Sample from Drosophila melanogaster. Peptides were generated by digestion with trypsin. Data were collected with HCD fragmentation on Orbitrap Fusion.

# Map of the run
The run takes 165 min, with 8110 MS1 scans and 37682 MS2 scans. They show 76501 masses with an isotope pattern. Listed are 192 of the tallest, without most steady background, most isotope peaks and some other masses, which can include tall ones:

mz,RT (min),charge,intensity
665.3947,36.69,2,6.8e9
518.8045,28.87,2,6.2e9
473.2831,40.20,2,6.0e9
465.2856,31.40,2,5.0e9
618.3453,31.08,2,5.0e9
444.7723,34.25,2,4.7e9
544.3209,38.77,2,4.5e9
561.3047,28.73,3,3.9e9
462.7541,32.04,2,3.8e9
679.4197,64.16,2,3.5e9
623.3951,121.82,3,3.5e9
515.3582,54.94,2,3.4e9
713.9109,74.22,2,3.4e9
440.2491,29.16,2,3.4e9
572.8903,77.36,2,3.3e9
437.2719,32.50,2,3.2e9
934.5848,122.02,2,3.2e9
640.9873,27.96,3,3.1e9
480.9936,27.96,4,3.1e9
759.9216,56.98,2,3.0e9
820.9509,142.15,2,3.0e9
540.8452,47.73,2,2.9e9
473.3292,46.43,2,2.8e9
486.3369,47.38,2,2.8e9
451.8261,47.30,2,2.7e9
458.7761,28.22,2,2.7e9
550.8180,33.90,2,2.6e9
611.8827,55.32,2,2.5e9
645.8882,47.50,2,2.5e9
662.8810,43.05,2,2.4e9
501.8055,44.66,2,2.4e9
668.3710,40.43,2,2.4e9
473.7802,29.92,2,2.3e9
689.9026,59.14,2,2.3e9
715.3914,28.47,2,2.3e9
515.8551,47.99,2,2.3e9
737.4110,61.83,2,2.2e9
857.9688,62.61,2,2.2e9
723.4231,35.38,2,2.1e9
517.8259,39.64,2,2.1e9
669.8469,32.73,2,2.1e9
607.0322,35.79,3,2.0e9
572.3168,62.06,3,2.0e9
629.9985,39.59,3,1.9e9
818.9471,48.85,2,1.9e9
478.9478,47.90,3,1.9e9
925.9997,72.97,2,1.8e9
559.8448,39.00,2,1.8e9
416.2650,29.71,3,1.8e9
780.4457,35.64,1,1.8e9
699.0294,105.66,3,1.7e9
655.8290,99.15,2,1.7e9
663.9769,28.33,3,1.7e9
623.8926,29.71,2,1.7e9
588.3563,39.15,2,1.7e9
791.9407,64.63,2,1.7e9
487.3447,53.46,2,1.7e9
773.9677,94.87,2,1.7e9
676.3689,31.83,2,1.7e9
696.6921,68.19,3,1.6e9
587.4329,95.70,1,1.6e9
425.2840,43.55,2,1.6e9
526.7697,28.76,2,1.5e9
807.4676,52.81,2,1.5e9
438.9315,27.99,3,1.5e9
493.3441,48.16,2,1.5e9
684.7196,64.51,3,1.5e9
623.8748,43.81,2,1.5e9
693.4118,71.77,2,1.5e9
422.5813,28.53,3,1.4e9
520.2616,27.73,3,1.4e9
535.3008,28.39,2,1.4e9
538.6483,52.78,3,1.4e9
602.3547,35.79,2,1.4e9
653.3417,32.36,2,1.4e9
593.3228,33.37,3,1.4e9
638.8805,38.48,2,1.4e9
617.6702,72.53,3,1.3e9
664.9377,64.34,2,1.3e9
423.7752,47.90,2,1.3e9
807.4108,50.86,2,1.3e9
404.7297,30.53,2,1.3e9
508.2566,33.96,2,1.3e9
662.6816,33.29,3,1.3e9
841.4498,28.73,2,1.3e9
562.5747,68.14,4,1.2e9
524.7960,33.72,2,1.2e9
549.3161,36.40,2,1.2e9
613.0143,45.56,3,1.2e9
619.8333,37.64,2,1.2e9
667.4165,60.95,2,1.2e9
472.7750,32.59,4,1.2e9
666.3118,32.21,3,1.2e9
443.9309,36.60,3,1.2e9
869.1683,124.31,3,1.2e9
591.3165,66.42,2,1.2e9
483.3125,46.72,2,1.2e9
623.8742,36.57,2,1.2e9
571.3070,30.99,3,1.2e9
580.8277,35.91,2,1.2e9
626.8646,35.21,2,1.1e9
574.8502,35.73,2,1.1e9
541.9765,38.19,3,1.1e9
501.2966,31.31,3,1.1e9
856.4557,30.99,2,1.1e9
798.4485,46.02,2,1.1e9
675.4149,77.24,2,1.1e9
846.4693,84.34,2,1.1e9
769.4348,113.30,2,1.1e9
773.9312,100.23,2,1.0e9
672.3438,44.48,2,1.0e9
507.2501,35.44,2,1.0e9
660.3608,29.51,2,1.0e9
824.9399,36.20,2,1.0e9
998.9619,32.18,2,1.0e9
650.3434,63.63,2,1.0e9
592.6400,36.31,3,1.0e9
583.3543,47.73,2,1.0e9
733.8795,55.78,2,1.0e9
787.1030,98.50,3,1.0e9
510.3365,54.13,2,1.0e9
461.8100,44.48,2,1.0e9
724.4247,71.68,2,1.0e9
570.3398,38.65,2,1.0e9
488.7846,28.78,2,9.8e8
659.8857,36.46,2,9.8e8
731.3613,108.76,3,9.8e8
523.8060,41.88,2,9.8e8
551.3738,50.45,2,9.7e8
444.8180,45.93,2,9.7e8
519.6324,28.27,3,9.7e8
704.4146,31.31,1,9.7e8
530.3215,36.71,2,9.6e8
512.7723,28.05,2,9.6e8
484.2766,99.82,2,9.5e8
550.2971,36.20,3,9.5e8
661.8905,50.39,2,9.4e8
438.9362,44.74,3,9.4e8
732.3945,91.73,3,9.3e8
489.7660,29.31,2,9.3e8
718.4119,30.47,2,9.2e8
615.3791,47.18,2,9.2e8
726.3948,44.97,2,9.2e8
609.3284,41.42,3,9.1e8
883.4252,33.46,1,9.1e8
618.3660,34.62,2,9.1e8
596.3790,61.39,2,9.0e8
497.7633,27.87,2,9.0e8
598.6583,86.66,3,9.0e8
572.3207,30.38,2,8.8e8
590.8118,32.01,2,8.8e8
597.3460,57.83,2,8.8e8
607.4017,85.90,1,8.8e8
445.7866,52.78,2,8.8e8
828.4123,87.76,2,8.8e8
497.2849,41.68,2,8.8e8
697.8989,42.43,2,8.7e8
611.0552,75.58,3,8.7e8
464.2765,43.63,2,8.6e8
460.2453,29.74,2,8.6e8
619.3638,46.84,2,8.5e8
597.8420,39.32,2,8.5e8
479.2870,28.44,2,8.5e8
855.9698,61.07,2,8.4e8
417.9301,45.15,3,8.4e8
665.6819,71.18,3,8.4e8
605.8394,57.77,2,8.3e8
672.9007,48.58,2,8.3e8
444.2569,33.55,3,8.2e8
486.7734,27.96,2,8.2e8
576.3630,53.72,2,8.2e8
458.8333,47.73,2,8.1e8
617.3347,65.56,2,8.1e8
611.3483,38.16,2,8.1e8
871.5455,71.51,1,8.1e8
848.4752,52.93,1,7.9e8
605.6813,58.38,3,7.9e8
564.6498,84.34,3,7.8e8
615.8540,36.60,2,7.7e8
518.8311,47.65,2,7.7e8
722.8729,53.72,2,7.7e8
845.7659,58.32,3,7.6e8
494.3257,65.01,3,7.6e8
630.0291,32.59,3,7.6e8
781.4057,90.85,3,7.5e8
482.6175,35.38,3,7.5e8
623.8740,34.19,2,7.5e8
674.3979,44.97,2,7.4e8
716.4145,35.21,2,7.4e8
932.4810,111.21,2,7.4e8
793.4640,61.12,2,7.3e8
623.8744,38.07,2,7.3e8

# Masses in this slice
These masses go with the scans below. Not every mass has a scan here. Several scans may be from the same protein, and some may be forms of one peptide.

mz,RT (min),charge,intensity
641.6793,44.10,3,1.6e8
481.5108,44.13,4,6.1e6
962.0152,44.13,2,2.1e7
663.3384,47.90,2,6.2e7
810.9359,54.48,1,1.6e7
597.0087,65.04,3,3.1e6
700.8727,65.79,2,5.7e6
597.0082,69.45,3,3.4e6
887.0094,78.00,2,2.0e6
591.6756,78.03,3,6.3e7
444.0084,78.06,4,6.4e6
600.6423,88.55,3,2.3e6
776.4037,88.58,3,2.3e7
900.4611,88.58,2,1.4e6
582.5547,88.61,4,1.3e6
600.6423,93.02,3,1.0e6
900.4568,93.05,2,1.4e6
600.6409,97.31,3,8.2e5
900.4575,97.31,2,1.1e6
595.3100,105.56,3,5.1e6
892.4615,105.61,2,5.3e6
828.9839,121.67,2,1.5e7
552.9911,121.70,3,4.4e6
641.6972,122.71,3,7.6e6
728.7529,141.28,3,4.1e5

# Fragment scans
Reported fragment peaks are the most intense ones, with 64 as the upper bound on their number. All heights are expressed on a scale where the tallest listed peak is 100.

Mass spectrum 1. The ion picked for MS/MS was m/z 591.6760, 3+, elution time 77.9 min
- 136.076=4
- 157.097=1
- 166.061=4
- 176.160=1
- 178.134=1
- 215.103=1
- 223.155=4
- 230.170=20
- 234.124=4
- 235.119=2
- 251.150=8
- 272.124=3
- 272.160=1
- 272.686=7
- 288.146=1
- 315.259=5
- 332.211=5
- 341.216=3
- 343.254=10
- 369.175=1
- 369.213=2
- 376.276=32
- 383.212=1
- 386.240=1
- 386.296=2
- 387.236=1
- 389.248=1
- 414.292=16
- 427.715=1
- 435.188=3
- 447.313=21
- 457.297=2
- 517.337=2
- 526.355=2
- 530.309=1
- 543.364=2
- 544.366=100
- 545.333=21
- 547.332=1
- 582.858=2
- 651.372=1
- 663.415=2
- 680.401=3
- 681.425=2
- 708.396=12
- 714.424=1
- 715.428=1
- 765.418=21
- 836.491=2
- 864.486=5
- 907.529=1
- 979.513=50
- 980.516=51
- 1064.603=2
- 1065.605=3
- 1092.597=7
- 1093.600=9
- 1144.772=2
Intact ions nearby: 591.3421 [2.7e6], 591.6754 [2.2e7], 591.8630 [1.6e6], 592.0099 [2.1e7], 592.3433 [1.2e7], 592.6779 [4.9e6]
Explained peaks: y(1) +K[+229.1629] (376.276), y(2) +A (447.313), y(3) +P (544.366), y(3)(2+) (272.686), y(4) +H (681.425), y(4)(2+) (341.216), b(1) +[+229.1629]-L (343.254), b(2) +A (414.292), b(3) +M (545.333), b(4) +Y (708.396), b(5) +G (765.418), b(6) +V (864.486), b(7) +D (979.513), b(8) +L (1092.597), y(3)-H2O (526.355), y(4)-H2O (663.415), y(5)-NH3(2+) (389.248), a(1) (315.259), a(2) (386.296), a(3) (517.337), a(4) (680.401), a(6) (836.491), a(8) (1064.603), int(GV) (157.097), int(VD) (215.103), int(LH-CO) (223.155), int(HP) (235.119), int(LH) (251.150), int(GVD) (272.124), int(YGVD) (435.188), Y immonium (136.076), tag ion (230.170), b(7)+i (980.516), b(8)+i (1093.600)
Peptide matches: {"[+229.1629]-LAMYGVDLHPAK[+229.1629]": 0.99}

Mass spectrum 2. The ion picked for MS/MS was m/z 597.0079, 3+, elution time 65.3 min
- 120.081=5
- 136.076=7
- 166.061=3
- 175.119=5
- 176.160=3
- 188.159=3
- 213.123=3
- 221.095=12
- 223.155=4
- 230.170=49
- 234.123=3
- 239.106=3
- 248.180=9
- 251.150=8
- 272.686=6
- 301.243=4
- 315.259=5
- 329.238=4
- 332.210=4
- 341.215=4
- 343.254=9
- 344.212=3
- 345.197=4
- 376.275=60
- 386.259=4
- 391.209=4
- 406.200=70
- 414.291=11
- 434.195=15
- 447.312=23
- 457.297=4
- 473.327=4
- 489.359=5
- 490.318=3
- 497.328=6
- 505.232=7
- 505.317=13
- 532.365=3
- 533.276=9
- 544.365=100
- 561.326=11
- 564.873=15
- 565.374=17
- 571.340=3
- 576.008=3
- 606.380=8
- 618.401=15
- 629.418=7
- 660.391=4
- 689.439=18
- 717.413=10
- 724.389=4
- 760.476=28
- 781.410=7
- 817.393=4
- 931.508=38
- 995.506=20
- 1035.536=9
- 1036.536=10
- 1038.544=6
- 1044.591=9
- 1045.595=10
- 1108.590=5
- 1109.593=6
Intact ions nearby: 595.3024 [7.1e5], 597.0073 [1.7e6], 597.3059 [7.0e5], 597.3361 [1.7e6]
Relative to scan 1, this peptide measures about 16.00 Da heavier. Shared peaks include scan 1's b(1), b(2), y(1), y(2), y(3), y(3)(2+) and y(4)(2+). Shifted by that mass: scan 1's b(3) to 561.326, b(4) to 724.389, b(5) to 781.410, b(7) to 995.506, b(8) to 1108.590.
Explained peaks: y(1) +K[+229.1629] (376.275), y(2) +A (447.312), y(3) +P (544.365), y(3)(2+) (272.686), y(4)(2+) +H (341.215), b(1) +[+229.1629]-L (343.254), b(2) +A (414.291), b(3) +M[+15.9949] (561.326), b(4) +Y (724.389), b(5) +G (781.410), b(7) +VD (995.506), b(8) +L (1108.590), b(3)-CH4SO (497.328), b(4)-CH4SO (660.391), b(5)-CH4SO (717.413), b(7)-CH4SO (931.508), b(8)-CH4SO (1044.591), a(1) (315.259), Y immonium (136.076), tag ion (230.170), b(8)-CH4SO+i (1045.595), b(8)+i (1109.593)
Peptide matches: {"[+229.1629]-LAM[+15.9949]YGVDLHPAK[+229.1629]": 0.99}

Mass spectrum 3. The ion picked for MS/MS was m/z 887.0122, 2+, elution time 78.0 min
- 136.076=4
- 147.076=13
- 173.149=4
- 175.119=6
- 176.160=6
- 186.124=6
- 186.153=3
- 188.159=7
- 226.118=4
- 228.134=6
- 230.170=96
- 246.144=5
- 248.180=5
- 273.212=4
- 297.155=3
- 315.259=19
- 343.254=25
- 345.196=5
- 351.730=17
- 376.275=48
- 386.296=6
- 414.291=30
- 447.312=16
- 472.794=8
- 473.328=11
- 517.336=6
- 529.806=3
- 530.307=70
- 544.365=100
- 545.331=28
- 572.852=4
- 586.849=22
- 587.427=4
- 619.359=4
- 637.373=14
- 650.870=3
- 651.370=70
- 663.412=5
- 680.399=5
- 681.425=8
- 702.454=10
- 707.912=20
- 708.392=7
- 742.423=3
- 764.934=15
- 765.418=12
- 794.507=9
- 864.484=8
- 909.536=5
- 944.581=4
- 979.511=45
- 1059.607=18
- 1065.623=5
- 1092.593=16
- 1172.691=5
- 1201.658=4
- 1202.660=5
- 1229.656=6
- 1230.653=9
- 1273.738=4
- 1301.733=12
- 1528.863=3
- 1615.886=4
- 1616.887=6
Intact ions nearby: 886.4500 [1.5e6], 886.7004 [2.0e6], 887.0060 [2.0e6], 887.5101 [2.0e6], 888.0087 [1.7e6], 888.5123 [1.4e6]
Same neutral mass as scan 1, in a different charge state and at about the same time. Shared peaks include that scan's b(5), b(6), b(7), b(8), y(1), y(2), y(3) and y(4).
Explained peaks: y(1) +K[+229.1629] (376.275), y(2) +A (447.312), y(3) +P (544.365), y(4) +H (681.425), y(5) +L (794.507), y(6) +D (909.536), y(8) +GV (1065.623), b(1) +[+229.1629]-L (343.254), b(2) +A (414.291), b(3) +M (545.331), b(4) +Y (708.392), b(5) +G (765.418), b(6) +V (864.484), b(7) +D (979.511), b(8) +L (1092.593), b(9) +H (1229.656), y(4)-H2O (663.412), a(1) (315.259), a(2) (386.296), a(3) (517.336), a(4) (680.399), a(9) (1201.658), Y immonium (136.076), tag ion (230.170), a(9)+i (1202.660)
Peptide matches: {"[+229.1629]-LAMYGVDLHPAK[+229.1629]": 0.99}

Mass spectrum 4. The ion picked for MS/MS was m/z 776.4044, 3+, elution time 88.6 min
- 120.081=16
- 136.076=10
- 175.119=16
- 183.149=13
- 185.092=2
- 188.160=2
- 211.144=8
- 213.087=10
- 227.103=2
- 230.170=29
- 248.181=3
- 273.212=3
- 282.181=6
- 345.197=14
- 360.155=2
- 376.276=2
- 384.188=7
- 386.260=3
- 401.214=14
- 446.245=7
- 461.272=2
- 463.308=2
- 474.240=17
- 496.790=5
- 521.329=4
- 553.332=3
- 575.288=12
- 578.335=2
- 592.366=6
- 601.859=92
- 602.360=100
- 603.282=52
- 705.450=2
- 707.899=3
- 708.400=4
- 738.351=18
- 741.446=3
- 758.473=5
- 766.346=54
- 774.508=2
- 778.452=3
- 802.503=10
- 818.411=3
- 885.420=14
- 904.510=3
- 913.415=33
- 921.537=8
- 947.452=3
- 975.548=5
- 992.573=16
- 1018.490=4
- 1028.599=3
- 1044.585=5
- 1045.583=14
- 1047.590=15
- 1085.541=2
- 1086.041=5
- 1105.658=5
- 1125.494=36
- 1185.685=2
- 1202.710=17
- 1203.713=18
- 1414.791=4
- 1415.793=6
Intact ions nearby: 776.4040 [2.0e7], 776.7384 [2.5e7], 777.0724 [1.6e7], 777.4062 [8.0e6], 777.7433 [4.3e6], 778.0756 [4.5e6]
Explained peaks: y(1) +R (175.119), y(3) +PE (401.214), y(4) +K[+229.1629] (758.473), y(5) +Y (921.537), y(5)(2+) (461.272), y(6) +A (992.573), y(6)(2+) (496.790), y(7) +L (1105.658), y(7)(2+) (553.332), y(8) +P (1202.710), y(8)(2+) (601.859), y(10) +PD (1414.791), y(10)(2+) (707.899), b(1) +[+229.1629]-D (345.197), b(2) +E (474.240), b(3) +E (603.282), b(4) +Y (766.346), b(5) +F (913.415), b(7) +PD (1125.494), y(3)-NH3 (384.188), y(4)-NH3 (741.446), y(5)-NH3 (904.510), y(6)-NH3 (975.548), y(8)-NH3 (1185.685), a(2) (446.245), a(3) (575.288), a(4) (738.351), a(5) (885.420), int(PL-CO) (183.149), int(PD-CO) (185.092), int(PL) (211.144), int(PD) (213.087), int(PE) (227.103), int(PLA) (282.181), int(FPD) (360.155), int(YK[+229.1629]) (521.329), int(AYK[+229.1629]) (592.366), int(LAYK[+229.1629]) (705.450), int(PLAYK[+229.1629]) (802.503), F immonium (120.081), Y immonium (136.076), tag ion (230.170), y(8)(2+)+i (602.360), y(10)(2+)+i (708.400), y(8)+i (1203.713), y(10)+i (1415.793)
Peptide matches: {"[+229.1629]-DEEYFPDPLAYK[+229.1629]PER": 0.99}

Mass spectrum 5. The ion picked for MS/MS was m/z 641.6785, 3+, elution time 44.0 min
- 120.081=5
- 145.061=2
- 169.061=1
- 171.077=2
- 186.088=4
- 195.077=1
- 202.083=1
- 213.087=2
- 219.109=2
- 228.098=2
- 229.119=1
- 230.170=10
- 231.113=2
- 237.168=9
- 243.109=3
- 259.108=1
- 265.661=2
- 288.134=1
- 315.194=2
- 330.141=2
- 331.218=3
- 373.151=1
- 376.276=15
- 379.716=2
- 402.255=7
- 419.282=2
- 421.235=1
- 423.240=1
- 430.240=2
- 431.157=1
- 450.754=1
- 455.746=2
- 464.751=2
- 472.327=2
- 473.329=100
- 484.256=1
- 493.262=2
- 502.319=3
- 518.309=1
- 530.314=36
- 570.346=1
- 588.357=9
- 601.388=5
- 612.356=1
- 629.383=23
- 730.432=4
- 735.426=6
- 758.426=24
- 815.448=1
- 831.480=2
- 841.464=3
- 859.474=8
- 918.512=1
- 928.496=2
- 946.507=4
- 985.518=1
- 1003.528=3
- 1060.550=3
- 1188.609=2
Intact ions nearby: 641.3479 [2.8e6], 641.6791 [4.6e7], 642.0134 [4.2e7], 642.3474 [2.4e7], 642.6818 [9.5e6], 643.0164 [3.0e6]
Explained peaks: y(1) +K[+229.1629] (376.276), y(2) +P (473.329), y(2)(2+) (237.168), y(3) +D (588.357), y(4) +F (735.426), b(1) +[+229.1629]-T (331.218), b(2) +A (402.255), b(3) +Q (530.314), b(4) +V (629.383), b(5) +E (758.426), b(6) +T (859.474), b(7) +S (946.507), b(8) +G (1003.528), b(9) +G (1060.550), b(10) +Q (1188.609), y(3)-H2O (570.346), y(5)-H2O(2+) (423.240), b(4)-NH3 (612.356), b(6)-H2O (841.464), b(7)-H2O (928.496), b(8)-H2O (985.518), a(3) (502.319), a(4) (601.388), a(5) (730.432), a(6) (831.480), a(7) (918.512), int(SG) (145.061), int(GQ) (186.088), int(SGG) (202.083), int(DP) (213.087), int(VE) (229.119), int(GGQ) (243.109), int(SGGQ) (330.141), F immonium (120.081), tag ion (230.170)
Peptide matches: {"[+229.1629]-TAQVETSGGQFDPK[+229.1629]": 0.99}

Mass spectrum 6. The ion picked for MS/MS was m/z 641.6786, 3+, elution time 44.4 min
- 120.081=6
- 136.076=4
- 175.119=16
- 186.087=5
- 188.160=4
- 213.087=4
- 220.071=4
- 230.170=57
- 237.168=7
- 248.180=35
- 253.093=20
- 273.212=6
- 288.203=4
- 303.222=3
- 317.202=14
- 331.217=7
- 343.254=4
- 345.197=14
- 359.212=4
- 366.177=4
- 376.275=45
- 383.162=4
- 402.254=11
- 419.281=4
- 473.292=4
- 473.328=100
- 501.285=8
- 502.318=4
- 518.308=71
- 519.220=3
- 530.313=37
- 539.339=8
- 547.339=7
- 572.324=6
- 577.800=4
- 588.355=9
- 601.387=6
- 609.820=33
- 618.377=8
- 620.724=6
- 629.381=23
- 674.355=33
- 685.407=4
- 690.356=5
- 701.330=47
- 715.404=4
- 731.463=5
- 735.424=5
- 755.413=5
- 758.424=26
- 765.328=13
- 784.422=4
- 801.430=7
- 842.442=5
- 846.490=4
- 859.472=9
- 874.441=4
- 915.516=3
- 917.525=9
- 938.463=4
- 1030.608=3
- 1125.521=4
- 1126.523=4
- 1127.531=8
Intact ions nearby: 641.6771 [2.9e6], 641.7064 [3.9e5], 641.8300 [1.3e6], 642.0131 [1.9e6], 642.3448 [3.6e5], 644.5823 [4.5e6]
Same precursor as scan 5 and at about the same time. Shared peaks include that scan's b(4), b(5), b(6), y(1), y(2), y(2)(2+), y(3) and y(4).
Explained peaks: y(1) +K[+229.1629] (376.275), y(2) +P (473.328), y(2)(2+) (237.168), y(3) +D (588.355), y(4) +F (735.424), b(1) +[+229.1629]-T (331.217), b(2) +A (402.254), b(3) +Q (530.313), b(4) +V (629.381), b(5) +E (758.424), b(6) +T (859.472), y(4)-H2O(2+) (359.212), b(6)-NH3 (842.442), a(1) (303.222), a(3) (502.318), a(4) (601.387), F immonium (120.081), tag ion (230.170)
Peptide matches: {"[+229.1629]-TAQVETSGGQFDPK[+229.1629]": 0.99}

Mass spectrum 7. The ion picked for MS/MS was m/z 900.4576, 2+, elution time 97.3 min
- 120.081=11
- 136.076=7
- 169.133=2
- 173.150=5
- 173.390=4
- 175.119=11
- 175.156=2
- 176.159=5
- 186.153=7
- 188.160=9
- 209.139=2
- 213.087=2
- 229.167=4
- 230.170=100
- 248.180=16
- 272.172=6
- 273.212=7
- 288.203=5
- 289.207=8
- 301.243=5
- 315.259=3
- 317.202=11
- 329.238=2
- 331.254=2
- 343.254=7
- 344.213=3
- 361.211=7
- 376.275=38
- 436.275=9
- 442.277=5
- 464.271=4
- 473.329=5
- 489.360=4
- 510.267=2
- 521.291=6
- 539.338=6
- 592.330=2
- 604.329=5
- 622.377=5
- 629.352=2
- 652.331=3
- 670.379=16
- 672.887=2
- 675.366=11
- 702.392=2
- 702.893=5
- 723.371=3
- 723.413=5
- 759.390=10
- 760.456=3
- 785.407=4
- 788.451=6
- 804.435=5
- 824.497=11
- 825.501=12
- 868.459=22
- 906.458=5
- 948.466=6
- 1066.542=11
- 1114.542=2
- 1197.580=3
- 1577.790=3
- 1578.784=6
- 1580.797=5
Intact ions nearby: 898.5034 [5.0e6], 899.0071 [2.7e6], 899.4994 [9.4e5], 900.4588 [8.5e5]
Explained peaks: y(1) +K[+229.1629] (376.275), y(2) +Y (539.338), y(3) +M (670.379), y(4) +D (785.407), y(5) +Y (948.466), b(1) +[+229.1629]-S (317.202), b(2) +F (464.271), b(3) +G (521.291), b(4)-CH4SO (604.329), b(5)-CH4SO (675.366), b(6)-CH4SO (788.451), b(8)-CH4SO (1066.542), b(9)-CH4SO (1197.580), a(1) (289.207), a(2) (436.275), prec-CH4SO(2+) (868.459), F immonium (120.081), Y immonium (136.076), tag ion (230.170)
Peptide matches: {"[+229.1629]-SFGM[+15.9949]AIYDMYK[+229.1629]": 0.98}

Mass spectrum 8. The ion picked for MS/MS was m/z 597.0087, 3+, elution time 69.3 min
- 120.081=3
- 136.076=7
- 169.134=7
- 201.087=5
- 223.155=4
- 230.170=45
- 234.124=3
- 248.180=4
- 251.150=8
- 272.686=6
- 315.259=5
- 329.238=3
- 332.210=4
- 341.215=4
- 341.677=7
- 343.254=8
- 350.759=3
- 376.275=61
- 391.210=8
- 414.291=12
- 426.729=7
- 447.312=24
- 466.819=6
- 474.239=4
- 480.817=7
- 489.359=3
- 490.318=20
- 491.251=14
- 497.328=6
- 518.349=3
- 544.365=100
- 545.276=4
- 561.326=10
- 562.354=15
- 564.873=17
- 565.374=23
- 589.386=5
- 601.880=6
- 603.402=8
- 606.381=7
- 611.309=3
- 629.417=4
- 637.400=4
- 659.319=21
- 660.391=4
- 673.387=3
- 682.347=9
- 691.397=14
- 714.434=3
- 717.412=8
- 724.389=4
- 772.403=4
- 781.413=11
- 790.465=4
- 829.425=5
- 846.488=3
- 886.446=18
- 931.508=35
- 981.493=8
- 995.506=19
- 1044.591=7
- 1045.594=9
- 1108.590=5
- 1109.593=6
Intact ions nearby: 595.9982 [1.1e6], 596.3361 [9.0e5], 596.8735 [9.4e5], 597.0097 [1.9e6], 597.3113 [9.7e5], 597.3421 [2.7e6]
Same precursor as scan 2, but 4 min later. Recurring here: that scan's b(5), b(7), b(8), y(1), y(2), y(3), y(3)(2+) and y(4)(2+).
Explained peaks: y(1) +K[+229.1629] (376.275), y(2) +A (447.312), y(3) +P (544.365), y(3)(2+) (272.686), y(4)(2+) +H (341.215), b(1) +[+229.1629]-L (343.254), b(2) +A (414.291), b(3) +M[+15.9949] (561.326), b(4) +Y (724.389), b(5) +G (781.413), b(7) +VD (995.506), b(8) +L (1108.590), b(3)-CH4SO (497.328), b(4)-CH4SO (660.391), b(5)-CH4SO (717.412), b(7)-CH4SO (931.508), b(8)-CH4SO (1044.591), a(1) (315.259), Y immonium (136.076), tag ion (230.170), b(8)-CH4SO+i (1045.594), b(8)+i (1109.593)
Peptide matches: {"[+229.1629]-LAM[+15.9949]YGVDLHPAK[+229.1629]": 0.99}

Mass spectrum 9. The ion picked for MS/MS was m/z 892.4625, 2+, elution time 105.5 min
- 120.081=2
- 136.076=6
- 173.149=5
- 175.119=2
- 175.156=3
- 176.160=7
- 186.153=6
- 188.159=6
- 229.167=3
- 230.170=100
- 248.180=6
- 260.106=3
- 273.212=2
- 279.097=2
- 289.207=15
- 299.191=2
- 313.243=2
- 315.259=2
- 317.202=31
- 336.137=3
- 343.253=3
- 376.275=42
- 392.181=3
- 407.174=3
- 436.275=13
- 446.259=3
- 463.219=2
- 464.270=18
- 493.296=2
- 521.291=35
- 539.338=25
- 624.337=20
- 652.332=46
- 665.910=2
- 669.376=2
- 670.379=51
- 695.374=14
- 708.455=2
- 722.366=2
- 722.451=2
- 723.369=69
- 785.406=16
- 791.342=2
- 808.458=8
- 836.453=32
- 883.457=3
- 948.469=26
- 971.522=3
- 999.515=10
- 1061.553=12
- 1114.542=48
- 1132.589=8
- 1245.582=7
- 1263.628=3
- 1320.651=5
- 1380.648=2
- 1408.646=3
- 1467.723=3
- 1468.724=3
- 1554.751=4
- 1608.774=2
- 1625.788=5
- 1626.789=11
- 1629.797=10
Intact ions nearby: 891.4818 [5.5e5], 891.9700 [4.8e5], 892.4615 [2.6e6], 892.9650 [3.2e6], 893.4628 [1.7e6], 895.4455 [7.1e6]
Relative to scan 7, this peptide measures about 15.99 Da lighter. Shared peaks include that scan's b(1), b(2), b(3), y(1), y(2), y(3), y(4) and y(5).
Explained peaks: y(1) +K[+229.1629] (376.275), y(2) +Y (539.338), y(3) +M (670.379), y(4) +D (785.406), y(5) +Y (948.469), y(6) +I (1061.553), y(7) +A (1132.589), y(8) +M (1263.628), y(9) +G (1320.651), y(10) +F (1467.723), b(1) +[+229.1629]-S (317.202), b(2) +F (464.270), b(3) +G (521.291), b(4) +M (652.332), b(5) +A (723.369), b(6) +I (836.453), b(7) +Y (999.515), b(8) +D (1114.542), b(9) +M (1245.582), b(10) +Y (1408.646), b(2)-H2O (446.259), a(1) (289.207), a(2) (436.275), a(3) (493.296), a(4) (624.337), a(5) (695.374), a(6) (808.458), a(7) (971.522), a(10) (1380.648), prec-H2O(2+) (883.457), int(GMA) (260.106), int(YD) (279.097), int(FGM) (336.137), int(IYD) (392.181), int(FGMA) (407.174), int(AIYD) (463.219), F immonium (120.081), Y immonium (136.076), tag ion (230.170), y(10)+i (1468.724)
Peptide matches: {"[+229.1629]-SFGMAIYDMYK[+229.1629]": 0.99}

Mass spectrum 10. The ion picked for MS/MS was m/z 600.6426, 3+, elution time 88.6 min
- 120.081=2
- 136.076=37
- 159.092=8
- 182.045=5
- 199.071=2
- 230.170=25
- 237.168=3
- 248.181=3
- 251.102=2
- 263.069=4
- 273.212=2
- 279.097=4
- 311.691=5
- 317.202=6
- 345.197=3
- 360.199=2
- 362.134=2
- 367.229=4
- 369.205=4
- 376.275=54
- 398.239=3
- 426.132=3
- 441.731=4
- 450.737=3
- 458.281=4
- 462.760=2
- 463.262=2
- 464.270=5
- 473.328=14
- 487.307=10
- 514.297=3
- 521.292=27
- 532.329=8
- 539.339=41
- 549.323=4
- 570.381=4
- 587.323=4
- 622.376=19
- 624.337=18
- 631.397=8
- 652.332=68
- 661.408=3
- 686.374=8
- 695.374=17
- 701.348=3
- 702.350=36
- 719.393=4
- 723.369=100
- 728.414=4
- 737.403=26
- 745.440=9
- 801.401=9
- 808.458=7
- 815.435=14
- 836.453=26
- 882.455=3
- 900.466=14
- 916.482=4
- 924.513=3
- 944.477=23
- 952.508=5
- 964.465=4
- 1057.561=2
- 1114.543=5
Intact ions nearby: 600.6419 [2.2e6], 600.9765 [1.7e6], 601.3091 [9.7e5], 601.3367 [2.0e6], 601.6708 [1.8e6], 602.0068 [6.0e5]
The same neutral mass as scan 7, at another charge, but 9 min earlier. A modification may sit on another residue here, which would move the fragments between the two sites. The peaks in common include scan 7's b(1), b(2), b(3), y(1) and y(2).
Explained peaks: y(1) +K[+229.1629] (376.275), y(2) +Y (539.339), y(3) +M[+15.9949] (686.374), y(4) +D (801.401), y(5) +Y (964.465), b(1) +[+229.1629]-S (317.202), b(2) +F (464.270), b(3) +G (521.292), b(4) +M (652.332), b(5) +A (723.369), b(6) +I (836.453), b(8) +YD (1114.543), y(3)-CH4SO (622.376), y(4)-CH4SO (737.403), y(5)-CH4SO (900.466), a(4) (624.337), a(5) (695.374), a(6) (808.458), int(YD-CO) (251.102), int(DM[+15.9949]) (263.069), int(YD) (279.097), int(YDM[+15.9949]) (426.132), F immonium (120.081), Y immonium (136.076), tag ion (230.170)
Peptide matches: {"[+229.1629]-SFGMAIYDM[+15.9949]YK[+229.1629]": 0.99}

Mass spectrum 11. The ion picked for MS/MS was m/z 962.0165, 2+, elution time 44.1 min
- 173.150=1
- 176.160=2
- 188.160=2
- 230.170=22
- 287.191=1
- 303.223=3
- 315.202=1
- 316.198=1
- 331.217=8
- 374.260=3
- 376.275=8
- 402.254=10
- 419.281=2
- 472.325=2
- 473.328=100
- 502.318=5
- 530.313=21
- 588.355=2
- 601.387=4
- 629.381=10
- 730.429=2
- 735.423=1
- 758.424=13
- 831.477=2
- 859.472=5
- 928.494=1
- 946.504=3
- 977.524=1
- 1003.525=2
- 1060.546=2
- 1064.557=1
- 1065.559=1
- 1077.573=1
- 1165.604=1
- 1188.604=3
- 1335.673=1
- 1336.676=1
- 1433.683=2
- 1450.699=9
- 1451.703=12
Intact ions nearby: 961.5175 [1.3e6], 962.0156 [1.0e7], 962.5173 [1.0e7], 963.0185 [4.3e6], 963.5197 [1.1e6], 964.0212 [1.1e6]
Same neutral mass as scan 6, at another charge and at about the same time. Shared peaks include scan 6's b(3), b(4), b(5), b(6), y(1), y(2), y(3) and y(4).
Explained peaks: y(1) +K[+229.1629] (376.275), y(2) +P (473.328), y(3) +D (588.355), y(4) +F (735.423), y(7) +GGQ (977.524), y(8) +S (1064.557), y(9) +T (1165.604), b(1) +[+229.1629]-T (331.217), b(2) +A (402.254), b(3) +Q (530.313), b(4) +V (629.381), b(5) +E (758.424), b(6) +T (859.472), b(7) +S (946.504), b(8) +G (1003.525), b(9) +G (1060.546), b(10) +Q (1188.604), b(11) +F (1335.673), b(12) +D (1450.699), b(7)-H2O (928.494), b(12)-NH3 (1433.683), a(1) (303.223), a(2) (374.260), a(3) (502.318), a(4) (601.387), a(5) (730.429), a(6) (831.477), tag ion (230.170), y(8)+i (1065.559), b(11)+i (1336.676), b(12)+i (1451.703)
Peptide matches: {"[+229.1629]-TAQVETSGGQFDPK[+229.1629]": 0.99}

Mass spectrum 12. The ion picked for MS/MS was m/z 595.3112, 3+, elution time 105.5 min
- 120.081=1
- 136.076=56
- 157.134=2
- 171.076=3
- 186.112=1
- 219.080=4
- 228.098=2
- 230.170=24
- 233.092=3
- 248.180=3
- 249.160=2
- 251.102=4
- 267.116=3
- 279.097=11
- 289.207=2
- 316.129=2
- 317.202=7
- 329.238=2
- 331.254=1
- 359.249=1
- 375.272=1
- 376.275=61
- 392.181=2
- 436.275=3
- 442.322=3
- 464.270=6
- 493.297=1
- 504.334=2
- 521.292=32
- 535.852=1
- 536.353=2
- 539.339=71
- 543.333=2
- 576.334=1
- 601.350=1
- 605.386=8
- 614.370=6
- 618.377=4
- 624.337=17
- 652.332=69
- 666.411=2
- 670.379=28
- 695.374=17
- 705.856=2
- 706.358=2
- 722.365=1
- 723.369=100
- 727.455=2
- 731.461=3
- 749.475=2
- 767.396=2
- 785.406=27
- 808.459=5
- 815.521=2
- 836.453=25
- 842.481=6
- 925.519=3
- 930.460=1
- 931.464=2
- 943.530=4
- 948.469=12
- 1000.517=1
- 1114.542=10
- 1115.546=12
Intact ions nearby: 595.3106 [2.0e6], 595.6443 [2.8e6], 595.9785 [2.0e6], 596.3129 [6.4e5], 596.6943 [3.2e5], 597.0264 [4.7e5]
The same neutral mass as scan 9, in a different charge state and at about the same time. Shared peaks include scan 9's b(5), b(6), b(8), y(1), y(2), y(3), y(4) and y(5).
Explained peaks: y(1) +K[+229.1629] (376.275), y(2) +Y (539.339), y(3) +M (670.379), y(4) +D (785.406), y(5) +Y (948.469), b(1) +[+229.1629]-S (317.202), b(2) +F (464.270), b(3) +G (521.292), b(4) +M (652.332), b(5) +A (723.369), b(6) +I (836.453), b(8) +YD (1114.542), y(1)-NH3 (359.249), y(4)-H2O (767.396), y(5)-H2O (930.460), a(1) (289.207), a(2) (436.275), a(3) (493.297), a(4) (624.337), a(5) (695.374), a(6) (808.459), int(YD-CO) (251.102), int(YD) (279.097), int(IYD) (392.181), F immonium (120.081), Y immonium (136.076), tag ion (230.170), b(8)+i (1115.546)
Peptide matches: {"[+229.1629]-SFGMAIYDMYK[+229.1629]": 0.99}

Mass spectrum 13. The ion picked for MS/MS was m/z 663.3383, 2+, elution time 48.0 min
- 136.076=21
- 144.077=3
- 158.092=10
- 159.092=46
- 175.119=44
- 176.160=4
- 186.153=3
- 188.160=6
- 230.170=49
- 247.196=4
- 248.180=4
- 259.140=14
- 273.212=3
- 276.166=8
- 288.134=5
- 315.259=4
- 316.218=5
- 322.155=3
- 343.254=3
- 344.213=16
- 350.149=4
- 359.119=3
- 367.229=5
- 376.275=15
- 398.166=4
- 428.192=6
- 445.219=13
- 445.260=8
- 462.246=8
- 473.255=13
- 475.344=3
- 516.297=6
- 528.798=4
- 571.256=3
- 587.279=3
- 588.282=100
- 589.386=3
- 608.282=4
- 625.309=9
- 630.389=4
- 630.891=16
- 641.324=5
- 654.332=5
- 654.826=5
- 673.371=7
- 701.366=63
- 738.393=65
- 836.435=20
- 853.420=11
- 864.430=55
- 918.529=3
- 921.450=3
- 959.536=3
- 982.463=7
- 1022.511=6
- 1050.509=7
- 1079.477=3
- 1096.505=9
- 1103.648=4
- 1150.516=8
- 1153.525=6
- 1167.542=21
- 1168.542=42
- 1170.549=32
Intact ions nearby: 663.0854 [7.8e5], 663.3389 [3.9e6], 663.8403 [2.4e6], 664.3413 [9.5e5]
Explained peaks: y(1) +R (175.119), y(2) +T (276.166), y(3) +W (462.246), y(4) +Y (625.309), y(5) +L (738.393), y(6) +D (853.420), y(7) +E (982.463), b(1) +[+229.1629]-N (344.213), b(2) +E (473.255), b(3) +D (588.282), b(4) +L (701.366), b(5) +Y (864.430), b(6) +W (1050.509), y(1)-NH3 (158.092), y(2)-NH3 (259.140), y(3)-NH3 (445.219), y(4)-NH3 (608.282), b(3)-NH3 (571.256), a(1) (316.218), a(2) (445.260), a(4) (673.371), a(5) (836.435), a(6) (1022.511), prec-H2O(2+) (654.332), prec-NH3(2+) (654.826), int(WT) (288.134), int(YW-CO) (322.155), int(YW) (350.149), Y immonium (136.076), W immonium (159.092), tag ion (230.170)
Peptide matches: {"[+229.1629]-NEDLYWTR": 0.99}

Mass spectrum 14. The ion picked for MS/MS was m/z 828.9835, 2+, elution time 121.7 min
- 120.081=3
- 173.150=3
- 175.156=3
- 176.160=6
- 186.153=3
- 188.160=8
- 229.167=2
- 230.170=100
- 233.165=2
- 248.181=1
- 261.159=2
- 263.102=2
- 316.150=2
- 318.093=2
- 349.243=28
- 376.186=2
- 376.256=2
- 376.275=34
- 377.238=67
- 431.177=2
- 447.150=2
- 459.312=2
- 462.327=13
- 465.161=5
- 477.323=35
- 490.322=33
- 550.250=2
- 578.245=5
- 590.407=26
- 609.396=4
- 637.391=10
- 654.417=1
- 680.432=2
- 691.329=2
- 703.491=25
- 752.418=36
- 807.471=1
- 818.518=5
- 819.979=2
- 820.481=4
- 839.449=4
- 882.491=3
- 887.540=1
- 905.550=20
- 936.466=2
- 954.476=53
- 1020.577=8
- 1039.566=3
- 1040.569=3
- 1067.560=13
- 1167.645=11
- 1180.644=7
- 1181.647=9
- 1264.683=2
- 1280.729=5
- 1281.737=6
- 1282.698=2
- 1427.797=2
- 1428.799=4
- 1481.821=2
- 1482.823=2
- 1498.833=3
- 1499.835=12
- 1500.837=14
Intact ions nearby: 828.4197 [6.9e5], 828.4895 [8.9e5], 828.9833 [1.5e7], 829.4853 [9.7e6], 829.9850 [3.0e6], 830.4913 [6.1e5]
Explained peaks: y(1) +K[+229.1629] (376.275), y(2) +T (477.323), y(3) +L (590.407), y(4) +I (703.491), y(5) +D (818.518), y(6) +S (905.550), y(7) +D (1020.577), y(8) +F (1167.645), y(9) +I (1280.729), b(1) +[+229.1629]-F (377.238), b(2) +I (490.322), b(3) +F (637.391), b(4) +D (752.418), b(5) +S (839.449), b(6) +D (954.476), b(7) +I (1067.560), b(8) +L (1180.644), y(2)-H2O (459.312), y(6)-H2O (887.540), b(6)-H2O (936.466), a(1) (349.243), a(2) (462.327), a(3) (609.396), a(7) (1039.566), prec-H2O(2+) (819.979), int(IF-CO) (233.165), int(IF) (261.159), int(FD) (263.102), int(SDI) (316.150), int(DSD) (318.093), int(IFD) (376.186), int(DSDI) (431.177), int(FDSD) (465.161), F immonium (120.081), tag ion (230.170), a(7)+i (1040.569), b(8)+i (1181.647), y(9)+i (1281.737)
Peptide matches: {"[+229.1629]-FIFDSDILTK[+229.1629]": 0.99}

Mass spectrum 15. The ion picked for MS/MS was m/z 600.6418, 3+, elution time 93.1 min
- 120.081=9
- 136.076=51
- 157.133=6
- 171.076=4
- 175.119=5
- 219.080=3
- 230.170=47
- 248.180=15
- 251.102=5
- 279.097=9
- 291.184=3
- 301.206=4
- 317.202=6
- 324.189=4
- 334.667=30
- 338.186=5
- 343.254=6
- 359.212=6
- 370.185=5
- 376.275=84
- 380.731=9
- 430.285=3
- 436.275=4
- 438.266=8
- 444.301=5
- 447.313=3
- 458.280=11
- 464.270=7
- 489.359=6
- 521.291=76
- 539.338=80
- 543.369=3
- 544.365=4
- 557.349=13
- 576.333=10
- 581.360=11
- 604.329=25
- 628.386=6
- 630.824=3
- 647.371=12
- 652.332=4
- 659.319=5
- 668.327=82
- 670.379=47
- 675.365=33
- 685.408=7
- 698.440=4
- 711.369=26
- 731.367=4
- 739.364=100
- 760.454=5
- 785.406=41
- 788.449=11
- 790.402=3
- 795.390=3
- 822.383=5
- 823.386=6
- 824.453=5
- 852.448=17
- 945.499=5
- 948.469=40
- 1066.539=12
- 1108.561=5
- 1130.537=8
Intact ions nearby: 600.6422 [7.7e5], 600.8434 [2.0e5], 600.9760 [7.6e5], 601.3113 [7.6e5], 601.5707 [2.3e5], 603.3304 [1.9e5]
Same precursor as scan 10, but 5 min later. A modification may sit on another residue here, which would move the fragments between the two sites. The peaks in common include that scan's b(1), b(2), b(3), y(1) and y(2).
Explained peaks: y(1) +K[+229.1629] (376.275), y(2) +Y (539.338), y(3) +M (670.379), y(4) +D (785.406), y(5) +Y (948.469), b(1) +[+229.1629]-S (317.202), b(2) +F (464.270), b(3) +G (521.291), b(4) +M[+15.9949] (668.327), b(5) +A (739.364), b(6) +I (852.448), b(8) +YD (1130.537), b(4)-CH4SO (604.329), b(5)-CH4SO (675.365), b(6)-CH4SO (788.449), b(8)-CH4SO (1066.539), a(2) (436.275), a(5) (711.369), a(6) (824.453), int(M[+15.9949]A) (219.080), int(YD-CO) (251.102), int(YD) (279.097), F immonium (120.081), Y immonium (136.076), tag ion (230.170)
Peptide matches: {"[+229.1629]-SFGM[+15.9949]AIYDMYK[+229.1629]": 0.99}

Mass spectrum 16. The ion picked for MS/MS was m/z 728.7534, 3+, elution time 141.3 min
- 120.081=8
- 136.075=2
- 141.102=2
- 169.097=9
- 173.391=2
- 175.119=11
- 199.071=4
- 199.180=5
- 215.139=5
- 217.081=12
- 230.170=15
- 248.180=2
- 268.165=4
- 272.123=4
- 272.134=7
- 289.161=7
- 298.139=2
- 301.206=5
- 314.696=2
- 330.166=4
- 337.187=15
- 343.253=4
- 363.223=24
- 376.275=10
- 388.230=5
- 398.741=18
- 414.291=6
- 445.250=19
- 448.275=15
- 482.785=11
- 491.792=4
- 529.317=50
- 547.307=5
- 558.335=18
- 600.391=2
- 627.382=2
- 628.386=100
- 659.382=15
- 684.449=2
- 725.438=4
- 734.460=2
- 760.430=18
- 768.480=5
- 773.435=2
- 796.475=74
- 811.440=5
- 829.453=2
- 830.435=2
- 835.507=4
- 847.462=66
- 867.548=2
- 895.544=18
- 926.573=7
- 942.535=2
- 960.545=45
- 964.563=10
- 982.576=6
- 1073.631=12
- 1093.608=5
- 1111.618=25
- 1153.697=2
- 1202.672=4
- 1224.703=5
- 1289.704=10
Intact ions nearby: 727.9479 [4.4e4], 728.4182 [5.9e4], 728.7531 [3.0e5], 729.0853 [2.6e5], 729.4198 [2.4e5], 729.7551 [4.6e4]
Explained peaks: y(1) +R (175.119), y(2) +N (289.161), y(3) +V (388.230), y(4) +G (445.250), y(5) +I (558.335), y(6) +T (659.382), y(7) +T (760.430), y(8) +S (847.462), y(9) +I (960.545), y(10) +I (1073.631), y(11) +E (1202.672), y(12) +S (1289.704), b(1) +[+229.1629]-A (301.206), b(2) +L (414.291), b(3) +D (529.317), b(4) +V (628.386), b(5) +P (725.438), b(6) +A (796.475), b(7) +V (895.544), b(8) +S (982.576), b(9) +E (1111.618), b(10) +I (1224.703), y(2)-NH3 (272.134), y(8)-H2O (829.453), y(8)-NH3 (830.435), b(8)-H2O (964.563), b(9)-H2O (1093.608), a(4) (600.391), a(6) (768.480), a(7) (867.548), int(PA-CO) (141.102), int(PA) (169.097), int(SE-H2O) (199.071), int(TI) (215.139), int(SE) (217.081), int(VPA) (268.165), int(SEI) (330.166), tag ion (230.170)
Peptide matches: {"[+229.1629]-ALDVPAVSEIISTTIGVNR": 0.99}

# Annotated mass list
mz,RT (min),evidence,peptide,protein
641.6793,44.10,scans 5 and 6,[+229.1629]-TAQVETSGGQFDPK[+229.1629],cora
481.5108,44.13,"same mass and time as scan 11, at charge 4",[+229.1629]-TAQVETSGGQFDPK[+229.1629],cora
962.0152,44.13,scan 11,[+229.1629]-TAQVETSGGQFDPK[+229.1629],cora
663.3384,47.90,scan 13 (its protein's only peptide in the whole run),[+229.1629]-NEDLYWTR,FI07321p (Q8SYN3) (rests on one peptide)
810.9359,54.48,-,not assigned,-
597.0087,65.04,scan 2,[+229.1629]-LAM[+15.9949]YGVDLHPAK[+229.1629],cora
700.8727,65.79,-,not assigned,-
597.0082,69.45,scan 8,[+229.1629]-LAM[+15.9949]YGVDLHPAK[+229.1629],cora
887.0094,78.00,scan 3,[+229.1629]-LAMYGVDLHPAK[+229.1629],cora
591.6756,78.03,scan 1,[+229.1629]-LAMYGVDLHPAK[+229.1629],cora
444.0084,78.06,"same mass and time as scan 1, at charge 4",[+229.1629]-LAMYGVDLHPAK[+229.1629],cora
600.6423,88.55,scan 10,[+229.1629]-SFGMAIYDM[+15.9949]YK[+229.1629],Cyp6d5
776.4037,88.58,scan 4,[+229.1629]-DEEYFPDPLAYK[+229.1629]PER,Cyp6d5
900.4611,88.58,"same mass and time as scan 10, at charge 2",[+229.1629]-SFGMAIYDM[+15.9949]YK[+229.1629],Cyp6d5
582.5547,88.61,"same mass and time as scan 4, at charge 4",[+229.1629]-DEEYFPDPLAYK[+229.1629]PER,Cyp6d5
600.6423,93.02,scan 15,[+229.1629]-SFGM[+15.9949]AIYDMYK[+229.1629],Cyp6d5
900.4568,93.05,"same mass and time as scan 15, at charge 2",[+229.1629]-SFGM[+15.9949]AIYDMYK[+229.1629],Cyp6d5
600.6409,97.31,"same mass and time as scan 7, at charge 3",[+229.1629]-SFGM[+15.9949]AIYDMYK[+229.1629],Cyp6d5
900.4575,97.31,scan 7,[+229.1629]-SFGM[+15.9949]AIYDMYK[+229.1629],Cyp6d5
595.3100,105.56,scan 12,[+229.1629]-SFGMAIYDMYK[+229.1629],Cyp6d5
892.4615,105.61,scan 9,[+229.1629]-SFGMAIYDMYK[+229.1629],Cyp6d5
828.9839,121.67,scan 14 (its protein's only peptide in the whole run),[+229.1629]-FIFDSDILTK[+229.1629],Nmnat (rests on one peptide)
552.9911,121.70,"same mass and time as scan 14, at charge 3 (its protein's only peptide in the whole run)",[+229.1629]-FIFDSDILTK[+229.1629],Nmnat (rests on one peptide)
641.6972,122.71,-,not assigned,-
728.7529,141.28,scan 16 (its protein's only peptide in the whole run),[+229.1629]-ALDVPAVSEIISTTIGVNR,Zinc finger CCCH domain-containing protein 14 (Q500Y6) (rests on one peptide)

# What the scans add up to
- Scans 1, 2, 3, 5, 6, 8 and 11: 2 peptides of Protein 4.1 homolog (cora, Q9V8R9). These scans cover residues 216-227 and 1016-1029 of its 1698 residues.
- Scans 4, 7, 9, 10, 12 and 15: 2 peptides of Probable cytochrome P450 6d5 (Cyp6d5, Q9VFP1). These scans cover residues 51-61 and 416-430 of its 508 residues.